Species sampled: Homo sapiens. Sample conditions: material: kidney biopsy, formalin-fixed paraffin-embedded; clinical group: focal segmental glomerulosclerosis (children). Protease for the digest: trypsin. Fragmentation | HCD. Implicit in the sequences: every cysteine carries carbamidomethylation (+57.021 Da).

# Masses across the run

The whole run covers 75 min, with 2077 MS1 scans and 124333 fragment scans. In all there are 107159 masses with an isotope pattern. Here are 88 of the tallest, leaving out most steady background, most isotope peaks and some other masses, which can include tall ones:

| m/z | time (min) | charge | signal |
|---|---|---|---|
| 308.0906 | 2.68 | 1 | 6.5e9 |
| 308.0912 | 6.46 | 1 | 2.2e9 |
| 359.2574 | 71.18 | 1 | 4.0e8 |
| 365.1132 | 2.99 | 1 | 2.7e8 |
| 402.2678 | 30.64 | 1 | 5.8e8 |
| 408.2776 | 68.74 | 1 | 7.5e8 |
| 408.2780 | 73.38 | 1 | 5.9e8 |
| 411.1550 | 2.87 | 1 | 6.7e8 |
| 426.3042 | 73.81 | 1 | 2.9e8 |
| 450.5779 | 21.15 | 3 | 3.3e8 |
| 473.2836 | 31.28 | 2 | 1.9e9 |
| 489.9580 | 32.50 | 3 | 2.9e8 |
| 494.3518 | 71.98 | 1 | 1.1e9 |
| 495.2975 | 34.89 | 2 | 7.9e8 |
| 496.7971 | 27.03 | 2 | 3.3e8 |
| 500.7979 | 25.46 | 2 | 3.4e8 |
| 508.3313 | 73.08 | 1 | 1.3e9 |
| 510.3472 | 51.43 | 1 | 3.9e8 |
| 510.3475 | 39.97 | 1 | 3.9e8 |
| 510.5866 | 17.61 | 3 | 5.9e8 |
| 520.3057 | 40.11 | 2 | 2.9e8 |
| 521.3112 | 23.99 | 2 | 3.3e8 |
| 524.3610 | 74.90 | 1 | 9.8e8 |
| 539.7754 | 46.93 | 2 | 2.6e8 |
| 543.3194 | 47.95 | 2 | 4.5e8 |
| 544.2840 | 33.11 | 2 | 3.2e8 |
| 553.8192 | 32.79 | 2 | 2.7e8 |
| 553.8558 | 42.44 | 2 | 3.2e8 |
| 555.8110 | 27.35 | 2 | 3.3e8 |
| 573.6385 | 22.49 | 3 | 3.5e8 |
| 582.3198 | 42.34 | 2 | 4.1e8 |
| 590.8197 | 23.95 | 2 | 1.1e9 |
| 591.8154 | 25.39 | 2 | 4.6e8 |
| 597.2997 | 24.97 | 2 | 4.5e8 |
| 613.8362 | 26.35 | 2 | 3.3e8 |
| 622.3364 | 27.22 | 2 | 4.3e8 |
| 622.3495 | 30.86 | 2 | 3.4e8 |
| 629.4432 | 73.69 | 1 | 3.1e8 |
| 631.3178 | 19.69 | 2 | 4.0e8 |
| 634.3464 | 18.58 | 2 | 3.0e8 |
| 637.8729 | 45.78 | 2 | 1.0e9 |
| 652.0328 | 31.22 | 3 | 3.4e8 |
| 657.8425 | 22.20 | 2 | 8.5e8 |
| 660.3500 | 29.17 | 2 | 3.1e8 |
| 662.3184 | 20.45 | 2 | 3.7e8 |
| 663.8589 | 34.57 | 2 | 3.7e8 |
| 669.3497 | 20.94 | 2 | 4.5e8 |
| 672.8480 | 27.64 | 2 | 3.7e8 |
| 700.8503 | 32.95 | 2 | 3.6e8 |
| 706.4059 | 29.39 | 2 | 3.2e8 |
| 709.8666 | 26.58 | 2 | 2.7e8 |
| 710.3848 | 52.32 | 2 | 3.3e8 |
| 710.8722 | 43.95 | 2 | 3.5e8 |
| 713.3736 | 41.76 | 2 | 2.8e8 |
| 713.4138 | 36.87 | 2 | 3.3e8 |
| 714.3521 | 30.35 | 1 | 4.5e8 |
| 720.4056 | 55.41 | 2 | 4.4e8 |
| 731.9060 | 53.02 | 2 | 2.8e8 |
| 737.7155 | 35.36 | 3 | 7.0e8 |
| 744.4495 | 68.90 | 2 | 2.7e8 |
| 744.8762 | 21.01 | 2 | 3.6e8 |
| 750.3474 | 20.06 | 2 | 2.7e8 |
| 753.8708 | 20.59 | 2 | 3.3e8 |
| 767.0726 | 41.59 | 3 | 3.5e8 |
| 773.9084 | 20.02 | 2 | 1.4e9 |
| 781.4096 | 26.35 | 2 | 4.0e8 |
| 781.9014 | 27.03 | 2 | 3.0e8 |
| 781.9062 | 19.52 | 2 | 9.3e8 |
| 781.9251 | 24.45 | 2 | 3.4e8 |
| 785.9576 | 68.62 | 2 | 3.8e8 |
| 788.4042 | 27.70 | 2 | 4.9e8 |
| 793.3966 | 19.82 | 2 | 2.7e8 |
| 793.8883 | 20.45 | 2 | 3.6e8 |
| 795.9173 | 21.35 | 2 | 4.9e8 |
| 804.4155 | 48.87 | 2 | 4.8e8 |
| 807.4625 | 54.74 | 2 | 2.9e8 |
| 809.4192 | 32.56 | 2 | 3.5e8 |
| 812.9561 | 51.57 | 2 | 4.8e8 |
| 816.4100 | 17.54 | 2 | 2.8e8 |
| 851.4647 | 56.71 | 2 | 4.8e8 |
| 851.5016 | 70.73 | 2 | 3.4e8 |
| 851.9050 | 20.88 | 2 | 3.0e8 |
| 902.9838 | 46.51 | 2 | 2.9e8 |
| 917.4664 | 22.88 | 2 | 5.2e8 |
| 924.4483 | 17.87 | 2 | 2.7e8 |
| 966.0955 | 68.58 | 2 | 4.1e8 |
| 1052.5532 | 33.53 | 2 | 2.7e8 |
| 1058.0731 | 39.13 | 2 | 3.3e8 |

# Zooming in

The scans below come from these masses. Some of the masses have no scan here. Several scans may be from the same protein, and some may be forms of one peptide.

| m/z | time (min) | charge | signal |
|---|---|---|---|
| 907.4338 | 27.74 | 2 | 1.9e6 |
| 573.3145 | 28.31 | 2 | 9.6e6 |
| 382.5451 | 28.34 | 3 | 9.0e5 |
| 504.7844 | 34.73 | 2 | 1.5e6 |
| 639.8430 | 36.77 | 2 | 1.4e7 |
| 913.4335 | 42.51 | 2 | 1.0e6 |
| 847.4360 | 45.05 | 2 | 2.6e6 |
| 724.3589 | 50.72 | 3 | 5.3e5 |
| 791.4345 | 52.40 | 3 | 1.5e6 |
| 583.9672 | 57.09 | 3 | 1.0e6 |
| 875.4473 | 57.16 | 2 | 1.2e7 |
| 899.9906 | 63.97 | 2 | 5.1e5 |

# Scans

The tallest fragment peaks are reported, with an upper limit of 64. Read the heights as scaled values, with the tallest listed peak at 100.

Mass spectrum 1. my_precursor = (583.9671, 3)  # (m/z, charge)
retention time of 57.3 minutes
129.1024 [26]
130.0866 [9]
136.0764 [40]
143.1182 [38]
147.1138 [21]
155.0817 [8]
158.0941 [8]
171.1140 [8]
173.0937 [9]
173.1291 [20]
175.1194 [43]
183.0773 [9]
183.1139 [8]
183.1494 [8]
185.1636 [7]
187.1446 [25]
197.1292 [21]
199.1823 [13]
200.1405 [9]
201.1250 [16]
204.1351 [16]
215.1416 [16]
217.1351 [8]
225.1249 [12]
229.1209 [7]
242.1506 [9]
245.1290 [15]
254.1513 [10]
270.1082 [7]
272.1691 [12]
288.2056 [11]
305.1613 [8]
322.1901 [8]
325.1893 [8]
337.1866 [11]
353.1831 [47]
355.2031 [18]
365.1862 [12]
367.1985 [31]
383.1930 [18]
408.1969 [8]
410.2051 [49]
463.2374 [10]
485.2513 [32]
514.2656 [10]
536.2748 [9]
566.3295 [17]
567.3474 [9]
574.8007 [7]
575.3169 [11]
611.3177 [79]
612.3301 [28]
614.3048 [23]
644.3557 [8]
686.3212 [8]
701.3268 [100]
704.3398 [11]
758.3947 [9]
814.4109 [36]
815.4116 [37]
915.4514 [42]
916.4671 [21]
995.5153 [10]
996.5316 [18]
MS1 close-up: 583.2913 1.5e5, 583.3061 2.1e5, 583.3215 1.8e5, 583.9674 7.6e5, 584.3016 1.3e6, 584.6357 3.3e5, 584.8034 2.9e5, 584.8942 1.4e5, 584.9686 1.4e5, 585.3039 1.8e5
Suggested sequence: EASIYTGITLSEYFR
How sure: 99%
Next best: none in contention
Protein: V-type proton ATPase catalytic subunit A (ATP6V1A, P38606)
Fragment assignments:
y5: 701.33
y1: 175.12
y7: 915.45
immonium Y: 136.08
y6 13C: 815.41
y6: 814.41
y3: 485.25
b4-H2O: 383.19
a2: 173.09
b2-H2O: 183.08
y2: 322.19
y2-NH3: 305.16
y1-NH3: 158.09
b3-H2O: 270.11

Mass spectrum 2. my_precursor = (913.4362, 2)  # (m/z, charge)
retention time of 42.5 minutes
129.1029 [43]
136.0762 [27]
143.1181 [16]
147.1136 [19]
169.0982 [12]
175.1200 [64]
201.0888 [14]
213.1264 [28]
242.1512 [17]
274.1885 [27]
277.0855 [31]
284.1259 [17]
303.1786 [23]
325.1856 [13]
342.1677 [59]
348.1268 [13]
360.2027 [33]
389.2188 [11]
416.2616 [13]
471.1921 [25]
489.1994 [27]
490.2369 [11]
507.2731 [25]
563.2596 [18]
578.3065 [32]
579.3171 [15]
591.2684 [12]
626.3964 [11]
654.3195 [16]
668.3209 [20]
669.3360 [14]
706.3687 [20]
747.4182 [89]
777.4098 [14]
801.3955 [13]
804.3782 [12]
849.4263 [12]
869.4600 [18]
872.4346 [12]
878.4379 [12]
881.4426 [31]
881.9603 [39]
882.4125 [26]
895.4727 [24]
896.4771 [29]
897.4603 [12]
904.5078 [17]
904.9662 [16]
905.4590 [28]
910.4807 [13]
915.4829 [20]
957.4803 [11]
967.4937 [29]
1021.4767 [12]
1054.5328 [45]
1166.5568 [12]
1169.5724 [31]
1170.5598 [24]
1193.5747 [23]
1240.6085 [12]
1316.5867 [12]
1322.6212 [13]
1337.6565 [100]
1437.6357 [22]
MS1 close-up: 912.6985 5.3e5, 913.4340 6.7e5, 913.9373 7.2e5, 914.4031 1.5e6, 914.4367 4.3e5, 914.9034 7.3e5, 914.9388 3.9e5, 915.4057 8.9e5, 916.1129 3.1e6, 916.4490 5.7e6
Suggested sequence: [Formyl]-LAEM[Oxidation]PADSGYPAYLGAR
How sure: 85%
Next best: none in contention
Protein: V-type proton ATPase catalytic subunit A (ATP6V1A, P38606)
Fragment assignments:
y13: 1337.66
y7: 747.42
y1: 175.12
b3: 342.17
y10: 1054.53
y11: 1169.57
int EM[Oxidation]: 277.09
y9: 967.49
b2: 213.13
immonium Y: 136.08
b4: 489.20
b4-H2O: 471.19
y3: 303.18
int PAD: 284.13
int LGA: 242.15
y5: 579.32
int AE: 201.09
y13(2+): 669.34
y8: 910.48
int AEM[Oxidation]: 348.13
y4: 416.26
y12: 1240.61
int PA: 169.10

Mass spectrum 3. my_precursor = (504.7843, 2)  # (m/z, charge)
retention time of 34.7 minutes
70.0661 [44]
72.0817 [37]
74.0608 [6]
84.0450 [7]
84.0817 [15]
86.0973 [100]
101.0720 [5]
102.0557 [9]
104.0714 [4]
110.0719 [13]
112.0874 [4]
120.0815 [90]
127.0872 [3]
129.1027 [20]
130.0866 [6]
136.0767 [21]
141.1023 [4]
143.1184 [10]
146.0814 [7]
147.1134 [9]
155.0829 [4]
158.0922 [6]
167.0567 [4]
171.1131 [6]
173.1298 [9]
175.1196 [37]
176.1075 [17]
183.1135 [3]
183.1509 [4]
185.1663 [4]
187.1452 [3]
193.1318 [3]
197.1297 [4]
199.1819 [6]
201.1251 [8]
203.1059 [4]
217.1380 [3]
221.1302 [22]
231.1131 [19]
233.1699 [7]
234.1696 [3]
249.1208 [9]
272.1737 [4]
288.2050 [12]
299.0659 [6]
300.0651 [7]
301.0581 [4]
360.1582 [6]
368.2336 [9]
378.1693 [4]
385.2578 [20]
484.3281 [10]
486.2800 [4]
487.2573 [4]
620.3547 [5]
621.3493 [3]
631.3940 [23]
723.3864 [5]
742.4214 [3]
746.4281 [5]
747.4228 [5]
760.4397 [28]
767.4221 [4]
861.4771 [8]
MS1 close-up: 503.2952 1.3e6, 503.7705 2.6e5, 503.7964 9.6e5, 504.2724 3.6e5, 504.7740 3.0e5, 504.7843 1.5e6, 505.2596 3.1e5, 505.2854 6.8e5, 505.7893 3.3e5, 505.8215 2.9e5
Suggested sequence: FTEFVPLR
How sure: 99%
Next best: none in contention
Protein: V-type proton ATPase catalytic subunit A (ATP6V1A, P38606)
Fragment assignments:
immonium L/I: 86.10
immonium F: 120.08
immonium P: 70.07
y1: 175.12
immonium V: 72.08
y6: 760.44
y5: 631.39
a2: 221.13
y3: 385.26
b2-H2O: 231.11
y2: 288.21
y4: 484.33
y3-NH3: 368.23
b2: 249.12
immonium E: 102.06
y7: 861.48
immonium E-H2O: 84.05
b3-H2O: 360.16
immonium T: 74.06
y1-NH3: 158.09
b3: 378.17
immonium R-NH3: 112.09
int VP: 197.13
y6-H2O: 742.42

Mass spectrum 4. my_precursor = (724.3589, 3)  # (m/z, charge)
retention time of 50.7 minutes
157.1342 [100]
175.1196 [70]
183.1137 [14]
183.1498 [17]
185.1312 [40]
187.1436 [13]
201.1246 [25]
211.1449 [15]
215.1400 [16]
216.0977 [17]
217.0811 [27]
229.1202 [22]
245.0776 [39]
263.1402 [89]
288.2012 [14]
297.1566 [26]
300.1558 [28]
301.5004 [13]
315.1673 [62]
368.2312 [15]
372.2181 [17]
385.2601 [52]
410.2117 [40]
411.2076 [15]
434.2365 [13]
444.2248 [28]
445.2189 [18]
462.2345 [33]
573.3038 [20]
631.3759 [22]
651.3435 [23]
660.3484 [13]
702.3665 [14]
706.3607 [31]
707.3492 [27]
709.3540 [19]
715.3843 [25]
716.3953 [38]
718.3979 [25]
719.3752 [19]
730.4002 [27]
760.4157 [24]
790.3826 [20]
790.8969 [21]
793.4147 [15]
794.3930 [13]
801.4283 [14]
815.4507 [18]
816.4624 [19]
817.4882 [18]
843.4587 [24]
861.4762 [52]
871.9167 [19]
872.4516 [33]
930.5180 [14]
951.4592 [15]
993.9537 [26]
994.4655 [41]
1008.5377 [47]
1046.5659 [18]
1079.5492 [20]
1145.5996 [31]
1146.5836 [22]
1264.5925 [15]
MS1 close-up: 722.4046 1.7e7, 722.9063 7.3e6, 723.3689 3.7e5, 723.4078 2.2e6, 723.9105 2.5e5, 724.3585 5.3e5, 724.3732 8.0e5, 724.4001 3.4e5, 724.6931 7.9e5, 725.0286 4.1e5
Compared with scan 3, the neutral mass is about 1162.50 Da heavier. Shared peaks include that scan's y1, y2, y3 and y7.
Suggested sequence: ALDEYYDK[Formyl]HFTEFVPLR
How sure: 90%
Next best: none in contention
Protein: V-type proton ATPase catalytic subunit A (ATP6V1A, P38606)
Fragment assignments:
a2: 157.13
y1: 175.12
y7: 861.48
y3: 385.26
y8: 1008.54
b2: 185.13
y9: 1145.60
b3: 300.16
y15(2+): 993.95
y6: 760.42
y7-H2O: 843.46
y10(2+): 651.34
y5: 631.38
y12(2+): 790.38
y9(2+): 573.30
y13(2+): 871.92
y3-NH3: 368.23
y2: 288.20

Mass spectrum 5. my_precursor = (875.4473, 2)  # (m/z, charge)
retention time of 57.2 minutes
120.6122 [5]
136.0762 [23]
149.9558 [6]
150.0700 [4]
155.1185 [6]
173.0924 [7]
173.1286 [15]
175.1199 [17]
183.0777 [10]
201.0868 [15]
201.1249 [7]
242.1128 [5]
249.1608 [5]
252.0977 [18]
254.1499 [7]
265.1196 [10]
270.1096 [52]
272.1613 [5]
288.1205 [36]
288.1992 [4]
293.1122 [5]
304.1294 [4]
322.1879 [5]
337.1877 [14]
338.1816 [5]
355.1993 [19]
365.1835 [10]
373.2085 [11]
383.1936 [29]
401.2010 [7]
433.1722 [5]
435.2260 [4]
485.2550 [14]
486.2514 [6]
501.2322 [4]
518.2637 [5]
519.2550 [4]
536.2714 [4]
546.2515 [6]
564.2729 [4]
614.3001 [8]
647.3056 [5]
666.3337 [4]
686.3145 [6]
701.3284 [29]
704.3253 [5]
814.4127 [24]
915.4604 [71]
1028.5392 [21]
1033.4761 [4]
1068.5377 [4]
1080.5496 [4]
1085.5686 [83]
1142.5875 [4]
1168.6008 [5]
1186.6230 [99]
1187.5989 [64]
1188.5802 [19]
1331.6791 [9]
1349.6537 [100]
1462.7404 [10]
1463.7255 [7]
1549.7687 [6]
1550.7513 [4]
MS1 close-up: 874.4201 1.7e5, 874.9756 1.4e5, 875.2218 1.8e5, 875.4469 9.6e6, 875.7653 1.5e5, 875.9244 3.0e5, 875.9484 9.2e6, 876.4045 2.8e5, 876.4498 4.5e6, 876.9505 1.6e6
Same neutral mass as scan 1, in a different charge state and at about the same time. Shared peaks include scan 1's y1, y2, y3, y5, y6 and y7.
Suggested sequence: EASIYTGITLSEYFR
How sure: 99%
Next best: none in contention
Protein: V-type proton ATPase catalytic subunit A (ATP6V1A, P38606)
Fragment assignments:
y11: 1349.65
y10: 1186.62
y9: 1085.57
y7: 915.46
b3-H2O: 270.11
b3: 288.12
b4-H2O: 383.19
y5: 701.33
y6: 814.41
immonium Y: 136.08
y8: 1028.54
y1: 175.12
int SI-CO: 173.13
b2: 201.09
y3: 485.26
a4: 373.21
int YT: 265.12
b2-H2O: 183.08
y12: 1462.74
y11-H2O: 1331.68
y4: 614.30
int SI: 201.12
b4: 401.20
int ASI-H2O: 254.15
a2: 173.09
y13: 1549.77
b5-H2O: 546.25
int EY: 293.11
b6-H2O: 647.31
b7-H2O: 704.33
y10-H2O: 1168.60
y2: 322.19
int ASI: 272.16
a5: 536.27
y9-NH3: 1068.54
int ASIY: 435.23
b5: 564.27
y11-H2O(2+): 666.33

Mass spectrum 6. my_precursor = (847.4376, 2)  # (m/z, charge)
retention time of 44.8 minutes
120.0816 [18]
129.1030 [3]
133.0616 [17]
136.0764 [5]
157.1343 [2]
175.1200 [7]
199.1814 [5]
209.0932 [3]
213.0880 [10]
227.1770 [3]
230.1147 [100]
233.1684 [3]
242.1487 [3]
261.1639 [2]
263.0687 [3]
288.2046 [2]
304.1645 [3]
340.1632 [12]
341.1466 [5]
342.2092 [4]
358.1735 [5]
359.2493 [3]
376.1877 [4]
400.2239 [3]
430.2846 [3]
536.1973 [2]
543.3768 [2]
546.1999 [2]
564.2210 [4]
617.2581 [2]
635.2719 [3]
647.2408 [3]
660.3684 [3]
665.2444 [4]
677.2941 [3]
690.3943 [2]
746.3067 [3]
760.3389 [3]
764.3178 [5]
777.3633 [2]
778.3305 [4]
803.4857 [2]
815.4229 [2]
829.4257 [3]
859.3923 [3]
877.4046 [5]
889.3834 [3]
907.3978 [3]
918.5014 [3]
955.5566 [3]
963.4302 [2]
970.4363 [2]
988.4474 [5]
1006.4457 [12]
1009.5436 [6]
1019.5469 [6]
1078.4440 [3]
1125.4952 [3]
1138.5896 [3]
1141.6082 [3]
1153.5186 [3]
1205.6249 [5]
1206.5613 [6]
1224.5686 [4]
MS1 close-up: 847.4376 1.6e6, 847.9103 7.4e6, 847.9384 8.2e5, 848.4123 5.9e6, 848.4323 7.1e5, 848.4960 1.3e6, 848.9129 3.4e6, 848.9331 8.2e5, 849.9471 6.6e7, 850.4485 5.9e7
Suggested sequence: LLDM[Oxidation]GETDLM[Oxidation]LAALR
How sure: 90%
Next best: none in contention
Protein: Protein unc-45 homolog A (UNC45A, Q9H3U1)
Fragment assignments:
y1: 175.12
a2: 199.18
y11: 1205.62
y4: 430.28
y9-CH4SO: 955.56
b2: 227.18
y2: 288.20
y6: 690.39
y7: 803.49

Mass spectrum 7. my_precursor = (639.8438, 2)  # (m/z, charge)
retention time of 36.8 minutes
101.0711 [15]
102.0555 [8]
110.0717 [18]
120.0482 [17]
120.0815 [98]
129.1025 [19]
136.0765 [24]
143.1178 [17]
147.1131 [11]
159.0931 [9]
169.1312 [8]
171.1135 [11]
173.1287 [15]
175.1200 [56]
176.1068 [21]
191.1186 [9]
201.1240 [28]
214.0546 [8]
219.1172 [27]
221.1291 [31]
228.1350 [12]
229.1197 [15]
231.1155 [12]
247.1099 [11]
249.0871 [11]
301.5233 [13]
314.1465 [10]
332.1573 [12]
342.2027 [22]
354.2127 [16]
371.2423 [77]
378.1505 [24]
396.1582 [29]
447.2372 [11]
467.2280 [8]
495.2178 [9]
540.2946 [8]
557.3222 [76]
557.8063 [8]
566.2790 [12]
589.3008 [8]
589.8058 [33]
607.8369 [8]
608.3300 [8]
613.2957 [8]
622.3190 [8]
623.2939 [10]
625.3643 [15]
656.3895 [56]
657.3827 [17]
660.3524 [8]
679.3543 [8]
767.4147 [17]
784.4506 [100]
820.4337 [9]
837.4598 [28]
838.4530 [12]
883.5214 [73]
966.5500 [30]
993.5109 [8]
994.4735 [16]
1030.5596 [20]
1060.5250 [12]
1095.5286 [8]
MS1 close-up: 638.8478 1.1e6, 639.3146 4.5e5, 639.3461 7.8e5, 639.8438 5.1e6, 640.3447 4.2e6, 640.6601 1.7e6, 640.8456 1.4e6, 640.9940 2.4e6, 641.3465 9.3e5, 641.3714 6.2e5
Suggested sequence: FTM[Oxidation]VQVWPVR
How sure: 99%
Next best: none in contention
Protein: V-type proton ATPase catalytic subunit A (ATP6V1A, P38606)
Fragment assignments:
y6: 784.45
immonium F: 120.08
y3: 371.24
y4: 557.32
y7: 883.52
y5: 656.39
y1: 175.12
a2: 221.13
b3: 396.16
b3-H2O: 378.15
y8: 1030.56
y6-NH3: 767.41
y3-NH3: 354.21
immonium Q: 101.07
int VQ: 228.14
b2-H2O: 231.12
b5: 623.29
immonium W: 159.09
precursor-CH4SO(2+): 607.84
y4-NH3: 540.29

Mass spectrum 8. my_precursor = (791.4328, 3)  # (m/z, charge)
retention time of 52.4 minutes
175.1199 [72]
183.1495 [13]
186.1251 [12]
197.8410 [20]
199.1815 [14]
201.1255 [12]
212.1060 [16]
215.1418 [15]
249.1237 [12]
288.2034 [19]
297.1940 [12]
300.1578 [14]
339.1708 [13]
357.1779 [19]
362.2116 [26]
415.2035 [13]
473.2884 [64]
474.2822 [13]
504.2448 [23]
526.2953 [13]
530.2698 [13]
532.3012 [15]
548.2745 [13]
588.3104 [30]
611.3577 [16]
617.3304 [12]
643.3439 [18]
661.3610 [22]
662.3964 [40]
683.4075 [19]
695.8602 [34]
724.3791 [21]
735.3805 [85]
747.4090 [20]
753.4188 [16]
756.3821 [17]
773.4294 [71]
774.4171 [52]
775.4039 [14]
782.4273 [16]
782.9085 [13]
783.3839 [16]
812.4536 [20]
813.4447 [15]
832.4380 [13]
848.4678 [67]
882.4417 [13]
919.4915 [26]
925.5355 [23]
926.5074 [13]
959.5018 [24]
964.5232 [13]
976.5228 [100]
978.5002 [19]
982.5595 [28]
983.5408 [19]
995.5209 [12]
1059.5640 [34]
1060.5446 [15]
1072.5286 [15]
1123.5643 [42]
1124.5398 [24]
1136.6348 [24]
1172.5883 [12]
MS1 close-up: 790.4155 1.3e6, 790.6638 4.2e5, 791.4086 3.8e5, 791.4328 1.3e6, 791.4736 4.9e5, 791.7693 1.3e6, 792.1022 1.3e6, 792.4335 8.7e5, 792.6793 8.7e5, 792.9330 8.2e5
Suggested sequence: TGKPLSVELGPGIM[Oxidation]GAIFDGIQR
How sure: 98%
Next best: none in contention
Protein: V-type proton ATPase catalytic subunit A (ATP6V1A, P38606)
Fragment assignments:
y9: 976.52
y6: 735.38
y1: 175.12
y7: 848.47
y4: 473.29
y10: 1123.56
y10-CH4SO: 1059.56
y13(2+): 695.86
y5: 588.31
b10: 982.56
y8: 919.49
y9-NH3: 959.50
b12: 1136.63
b9: 925.54
y14(2+): 724.38
b8: 812.45
b7: 683.41
int ELG: 300.16
int PGIM[Oxidation]: 415.20
int GK: 186.13
int LS: 201.13

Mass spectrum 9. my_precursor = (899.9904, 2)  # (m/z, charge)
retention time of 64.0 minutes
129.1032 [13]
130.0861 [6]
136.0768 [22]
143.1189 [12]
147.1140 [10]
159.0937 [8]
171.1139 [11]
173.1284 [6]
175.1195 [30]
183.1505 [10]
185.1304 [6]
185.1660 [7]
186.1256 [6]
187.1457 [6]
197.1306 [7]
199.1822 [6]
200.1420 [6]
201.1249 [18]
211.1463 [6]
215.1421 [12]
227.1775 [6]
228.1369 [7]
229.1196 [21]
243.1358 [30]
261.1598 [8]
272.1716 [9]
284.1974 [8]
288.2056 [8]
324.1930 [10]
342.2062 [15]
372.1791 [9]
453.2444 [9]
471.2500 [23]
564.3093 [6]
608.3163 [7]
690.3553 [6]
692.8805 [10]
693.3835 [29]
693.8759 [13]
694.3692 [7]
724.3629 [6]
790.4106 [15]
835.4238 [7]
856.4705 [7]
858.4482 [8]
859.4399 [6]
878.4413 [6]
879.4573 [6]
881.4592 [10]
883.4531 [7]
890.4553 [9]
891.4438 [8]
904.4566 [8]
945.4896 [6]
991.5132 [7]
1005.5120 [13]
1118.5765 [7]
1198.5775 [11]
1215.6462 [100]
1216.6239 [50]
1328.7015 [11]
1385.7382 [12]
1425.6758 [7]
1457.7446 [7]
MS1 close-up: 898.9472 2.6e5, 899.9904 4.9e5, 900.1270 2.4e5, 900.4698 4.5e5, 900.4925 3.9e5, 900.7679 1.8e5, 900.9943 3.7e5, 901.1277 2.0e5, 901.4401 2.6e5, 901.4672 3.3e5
Suggested sequence: EVIELPLTNPELFQ[Deamidated]R
How sure: 95%
Next best: none in contention
Protein: 26S proteasome regulatory subunit 10B (PSMC6, P62333)
Fragment assignments:
y10: 1215.65
y1: 175.12
b4: 471.25
b2: 229.12
a2: 201.12
y6: 790.41
b3: 342.21
y8: 1005.51
y11: 1328.70
b3-H2O: 324.19
y7: 904.46
y10(2+): 608.32
y12: 1457.74
y9: 1118.58
y4: 564.31

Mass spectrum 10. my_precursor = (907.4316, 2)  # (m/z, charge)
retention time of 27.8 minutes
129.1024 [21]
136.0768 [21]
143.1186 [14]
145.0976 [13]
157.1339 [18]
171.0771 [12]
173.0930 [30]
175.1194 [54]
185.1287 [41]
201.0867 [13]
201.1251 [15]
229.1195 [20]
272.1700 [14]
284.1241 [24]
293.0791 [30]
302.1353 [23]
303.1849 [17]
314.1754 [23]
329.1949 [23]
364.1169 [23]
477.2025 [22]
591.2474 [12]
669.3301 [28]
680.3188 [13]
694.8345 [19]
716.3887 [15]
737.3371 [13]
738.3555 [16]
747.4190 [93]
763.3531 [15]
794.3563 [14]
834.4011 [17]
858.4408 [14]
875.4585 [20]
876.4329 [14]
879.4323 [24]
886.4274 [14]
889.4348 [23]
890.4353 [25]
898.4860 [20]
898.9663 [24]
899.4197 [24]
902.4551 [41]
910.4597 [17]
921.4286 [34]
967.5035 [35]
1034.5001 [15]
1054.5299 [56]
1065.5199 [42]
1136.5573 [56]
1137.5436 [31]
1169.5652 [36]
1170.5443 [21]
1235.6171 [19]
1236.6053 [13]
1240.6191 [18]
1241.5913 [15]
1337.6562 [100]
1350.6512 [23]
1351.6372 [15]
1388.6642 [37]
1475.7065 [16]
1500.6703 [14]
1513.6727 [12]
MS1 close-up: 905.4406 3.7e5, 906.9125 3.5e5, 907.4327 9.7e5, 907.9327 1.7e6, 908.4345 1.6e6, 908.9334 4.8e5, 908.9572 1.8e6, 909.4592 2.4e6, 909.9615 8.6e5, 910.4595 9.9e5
Compared with scan 2, the neutral mass is about 12.01 Da lighter. Recurring here: that scan's y1, y7, y9, y10, y11, y13 and y13(2+). Moved by the same mass: scan 2's b4 to 477.20.
Suggested sequence: LAEM[Dioxidation]PADSGYPAYLGAR
How sure: 90%
Next best: none in contention
Protein: V-type proton ATPase catalytic subunit A (ATP6V1A, P38606)
Fragment assignments:
y13: 1337.66
y7: 747.42
y10: 1054.53
y1: 175.12
b2: 185.13
y11: 1169.57
y9: 967.50
y13(2+): 669.33
int PAD: 284.12
int AEM[Dioxidation]: 364.12
b3: 314.18
b4: 477.20
immonium Y: 136.08
a2: 157.13
y14: 1500.67
int PADSGY: 591.25

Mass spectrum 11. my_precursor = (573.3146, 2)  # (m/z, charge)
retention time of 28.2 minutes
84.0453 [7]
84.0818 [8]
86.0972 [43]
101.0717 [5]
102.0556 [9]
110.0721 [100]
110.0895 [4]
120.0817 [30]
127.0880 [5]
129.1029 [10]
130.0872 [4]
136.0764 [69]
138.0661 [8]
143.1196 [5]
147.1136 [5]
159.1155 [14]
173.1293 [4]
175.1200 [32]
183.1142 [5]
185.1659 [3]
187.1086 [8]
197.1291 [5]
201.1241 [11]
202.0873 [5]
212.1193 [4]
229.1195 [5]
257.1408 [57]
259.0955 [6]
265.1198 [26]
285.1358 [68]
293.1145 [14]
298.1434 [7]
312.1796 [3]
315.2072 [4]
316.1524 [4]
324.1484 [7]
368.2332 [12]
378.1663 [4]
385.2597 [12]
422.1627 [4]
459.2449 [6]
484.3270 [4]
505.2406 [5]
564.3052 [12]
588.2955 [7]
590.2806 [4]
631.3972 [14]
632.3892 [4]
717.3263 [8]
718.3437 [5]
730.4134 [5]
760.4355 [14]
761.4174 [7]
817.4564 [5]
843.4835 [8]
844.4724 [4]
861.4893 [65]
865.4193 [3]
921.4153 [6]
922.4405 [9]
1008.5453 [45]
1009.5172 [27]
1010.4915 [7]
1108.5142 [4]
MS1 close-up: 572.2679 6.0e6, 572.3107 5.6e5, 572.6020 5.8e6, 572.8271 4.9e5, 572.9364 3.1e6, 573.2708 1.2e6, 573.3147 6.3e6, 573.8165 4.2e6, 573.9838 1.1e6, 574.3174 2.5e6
Relative to scan 3, this peptide measures about 137.06 Da heavier. Recurring here: that scan's y1, y3, y4, y5, y6 and y7.
Suggested sequence: HFTEFVPLR
How sure: 99%
Next best: none in contention
Protein: V-type proton ATPase catalytic subunit A (ATP6V1A, P38606)
Fragment assignments:
immonium H: 110.07
b2: 285.14
y7: 861.49
a2: 257.14
immonium L/I: 86.10
y1: 175.12
immonium F: 120.08
y5: 631.40
y6: 760.44
y3-NH3: 368.23
y3: 385.26
precursor-H2O(2+): 564.31
immonium E: 102.06
y7-H2O: 843.48
immonium E-H2O: 84.05
int VP: 197.13
y4: 484.33
int FTE: 378.17

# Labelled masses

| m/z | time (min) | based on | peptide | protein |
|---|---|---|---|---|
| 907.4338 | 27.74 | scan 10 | LAEM[Dioxidation]PADSGYPAYLGAR | ATP6V1A |
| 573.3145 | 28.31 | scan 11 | HFTEFVPLR | ATP6V1A |
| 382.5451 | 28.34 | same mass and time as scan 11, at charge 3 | HFTEFVPLR | ATP6V1A |
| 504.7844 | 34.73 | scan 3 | FTEFVPLR | ATP6V1A |
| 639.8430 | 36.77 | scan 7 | FTM[Oxidation]VQVWPVR | ATP6V1A |
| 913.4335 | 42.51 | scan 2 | [Formyl]-LAEM[Oxidation]PADSGYPAYLGAR | ATP6V1A |
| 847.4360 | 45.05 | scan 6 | LLDM[Oxidation]GETDLM[Oxidation]LAALR | UNC45A |
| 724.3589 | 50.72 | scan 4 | ALDEYYDK[Formyl]HFTEFVPLR | ATP6V1A |
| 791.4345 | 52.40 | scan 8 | TGKPLSVELGPGIM[Oxidation]GAIFDGIQR | ATP6V1A |
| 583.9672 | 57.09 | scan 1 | EASIYTGITLSEYFR | ATP6V1A |
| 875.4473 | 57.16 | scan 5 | EASIYTGITLSEYFR | ATP6V1A |
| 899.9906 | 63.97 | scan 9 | EVIELPLTNPELFQ[Deamidated]R | PSMC6 |

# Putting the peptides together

- Scans 1, 2, 3, 4, 5, 7, 8, 10 and 11: 7 peptides of V-type proton ATPase catalytic subunit A (ATP6V1A, P38606). These scans cover residues 82-104, 203-212, 324-338, 365-381 and 460-476 of its 617 residues.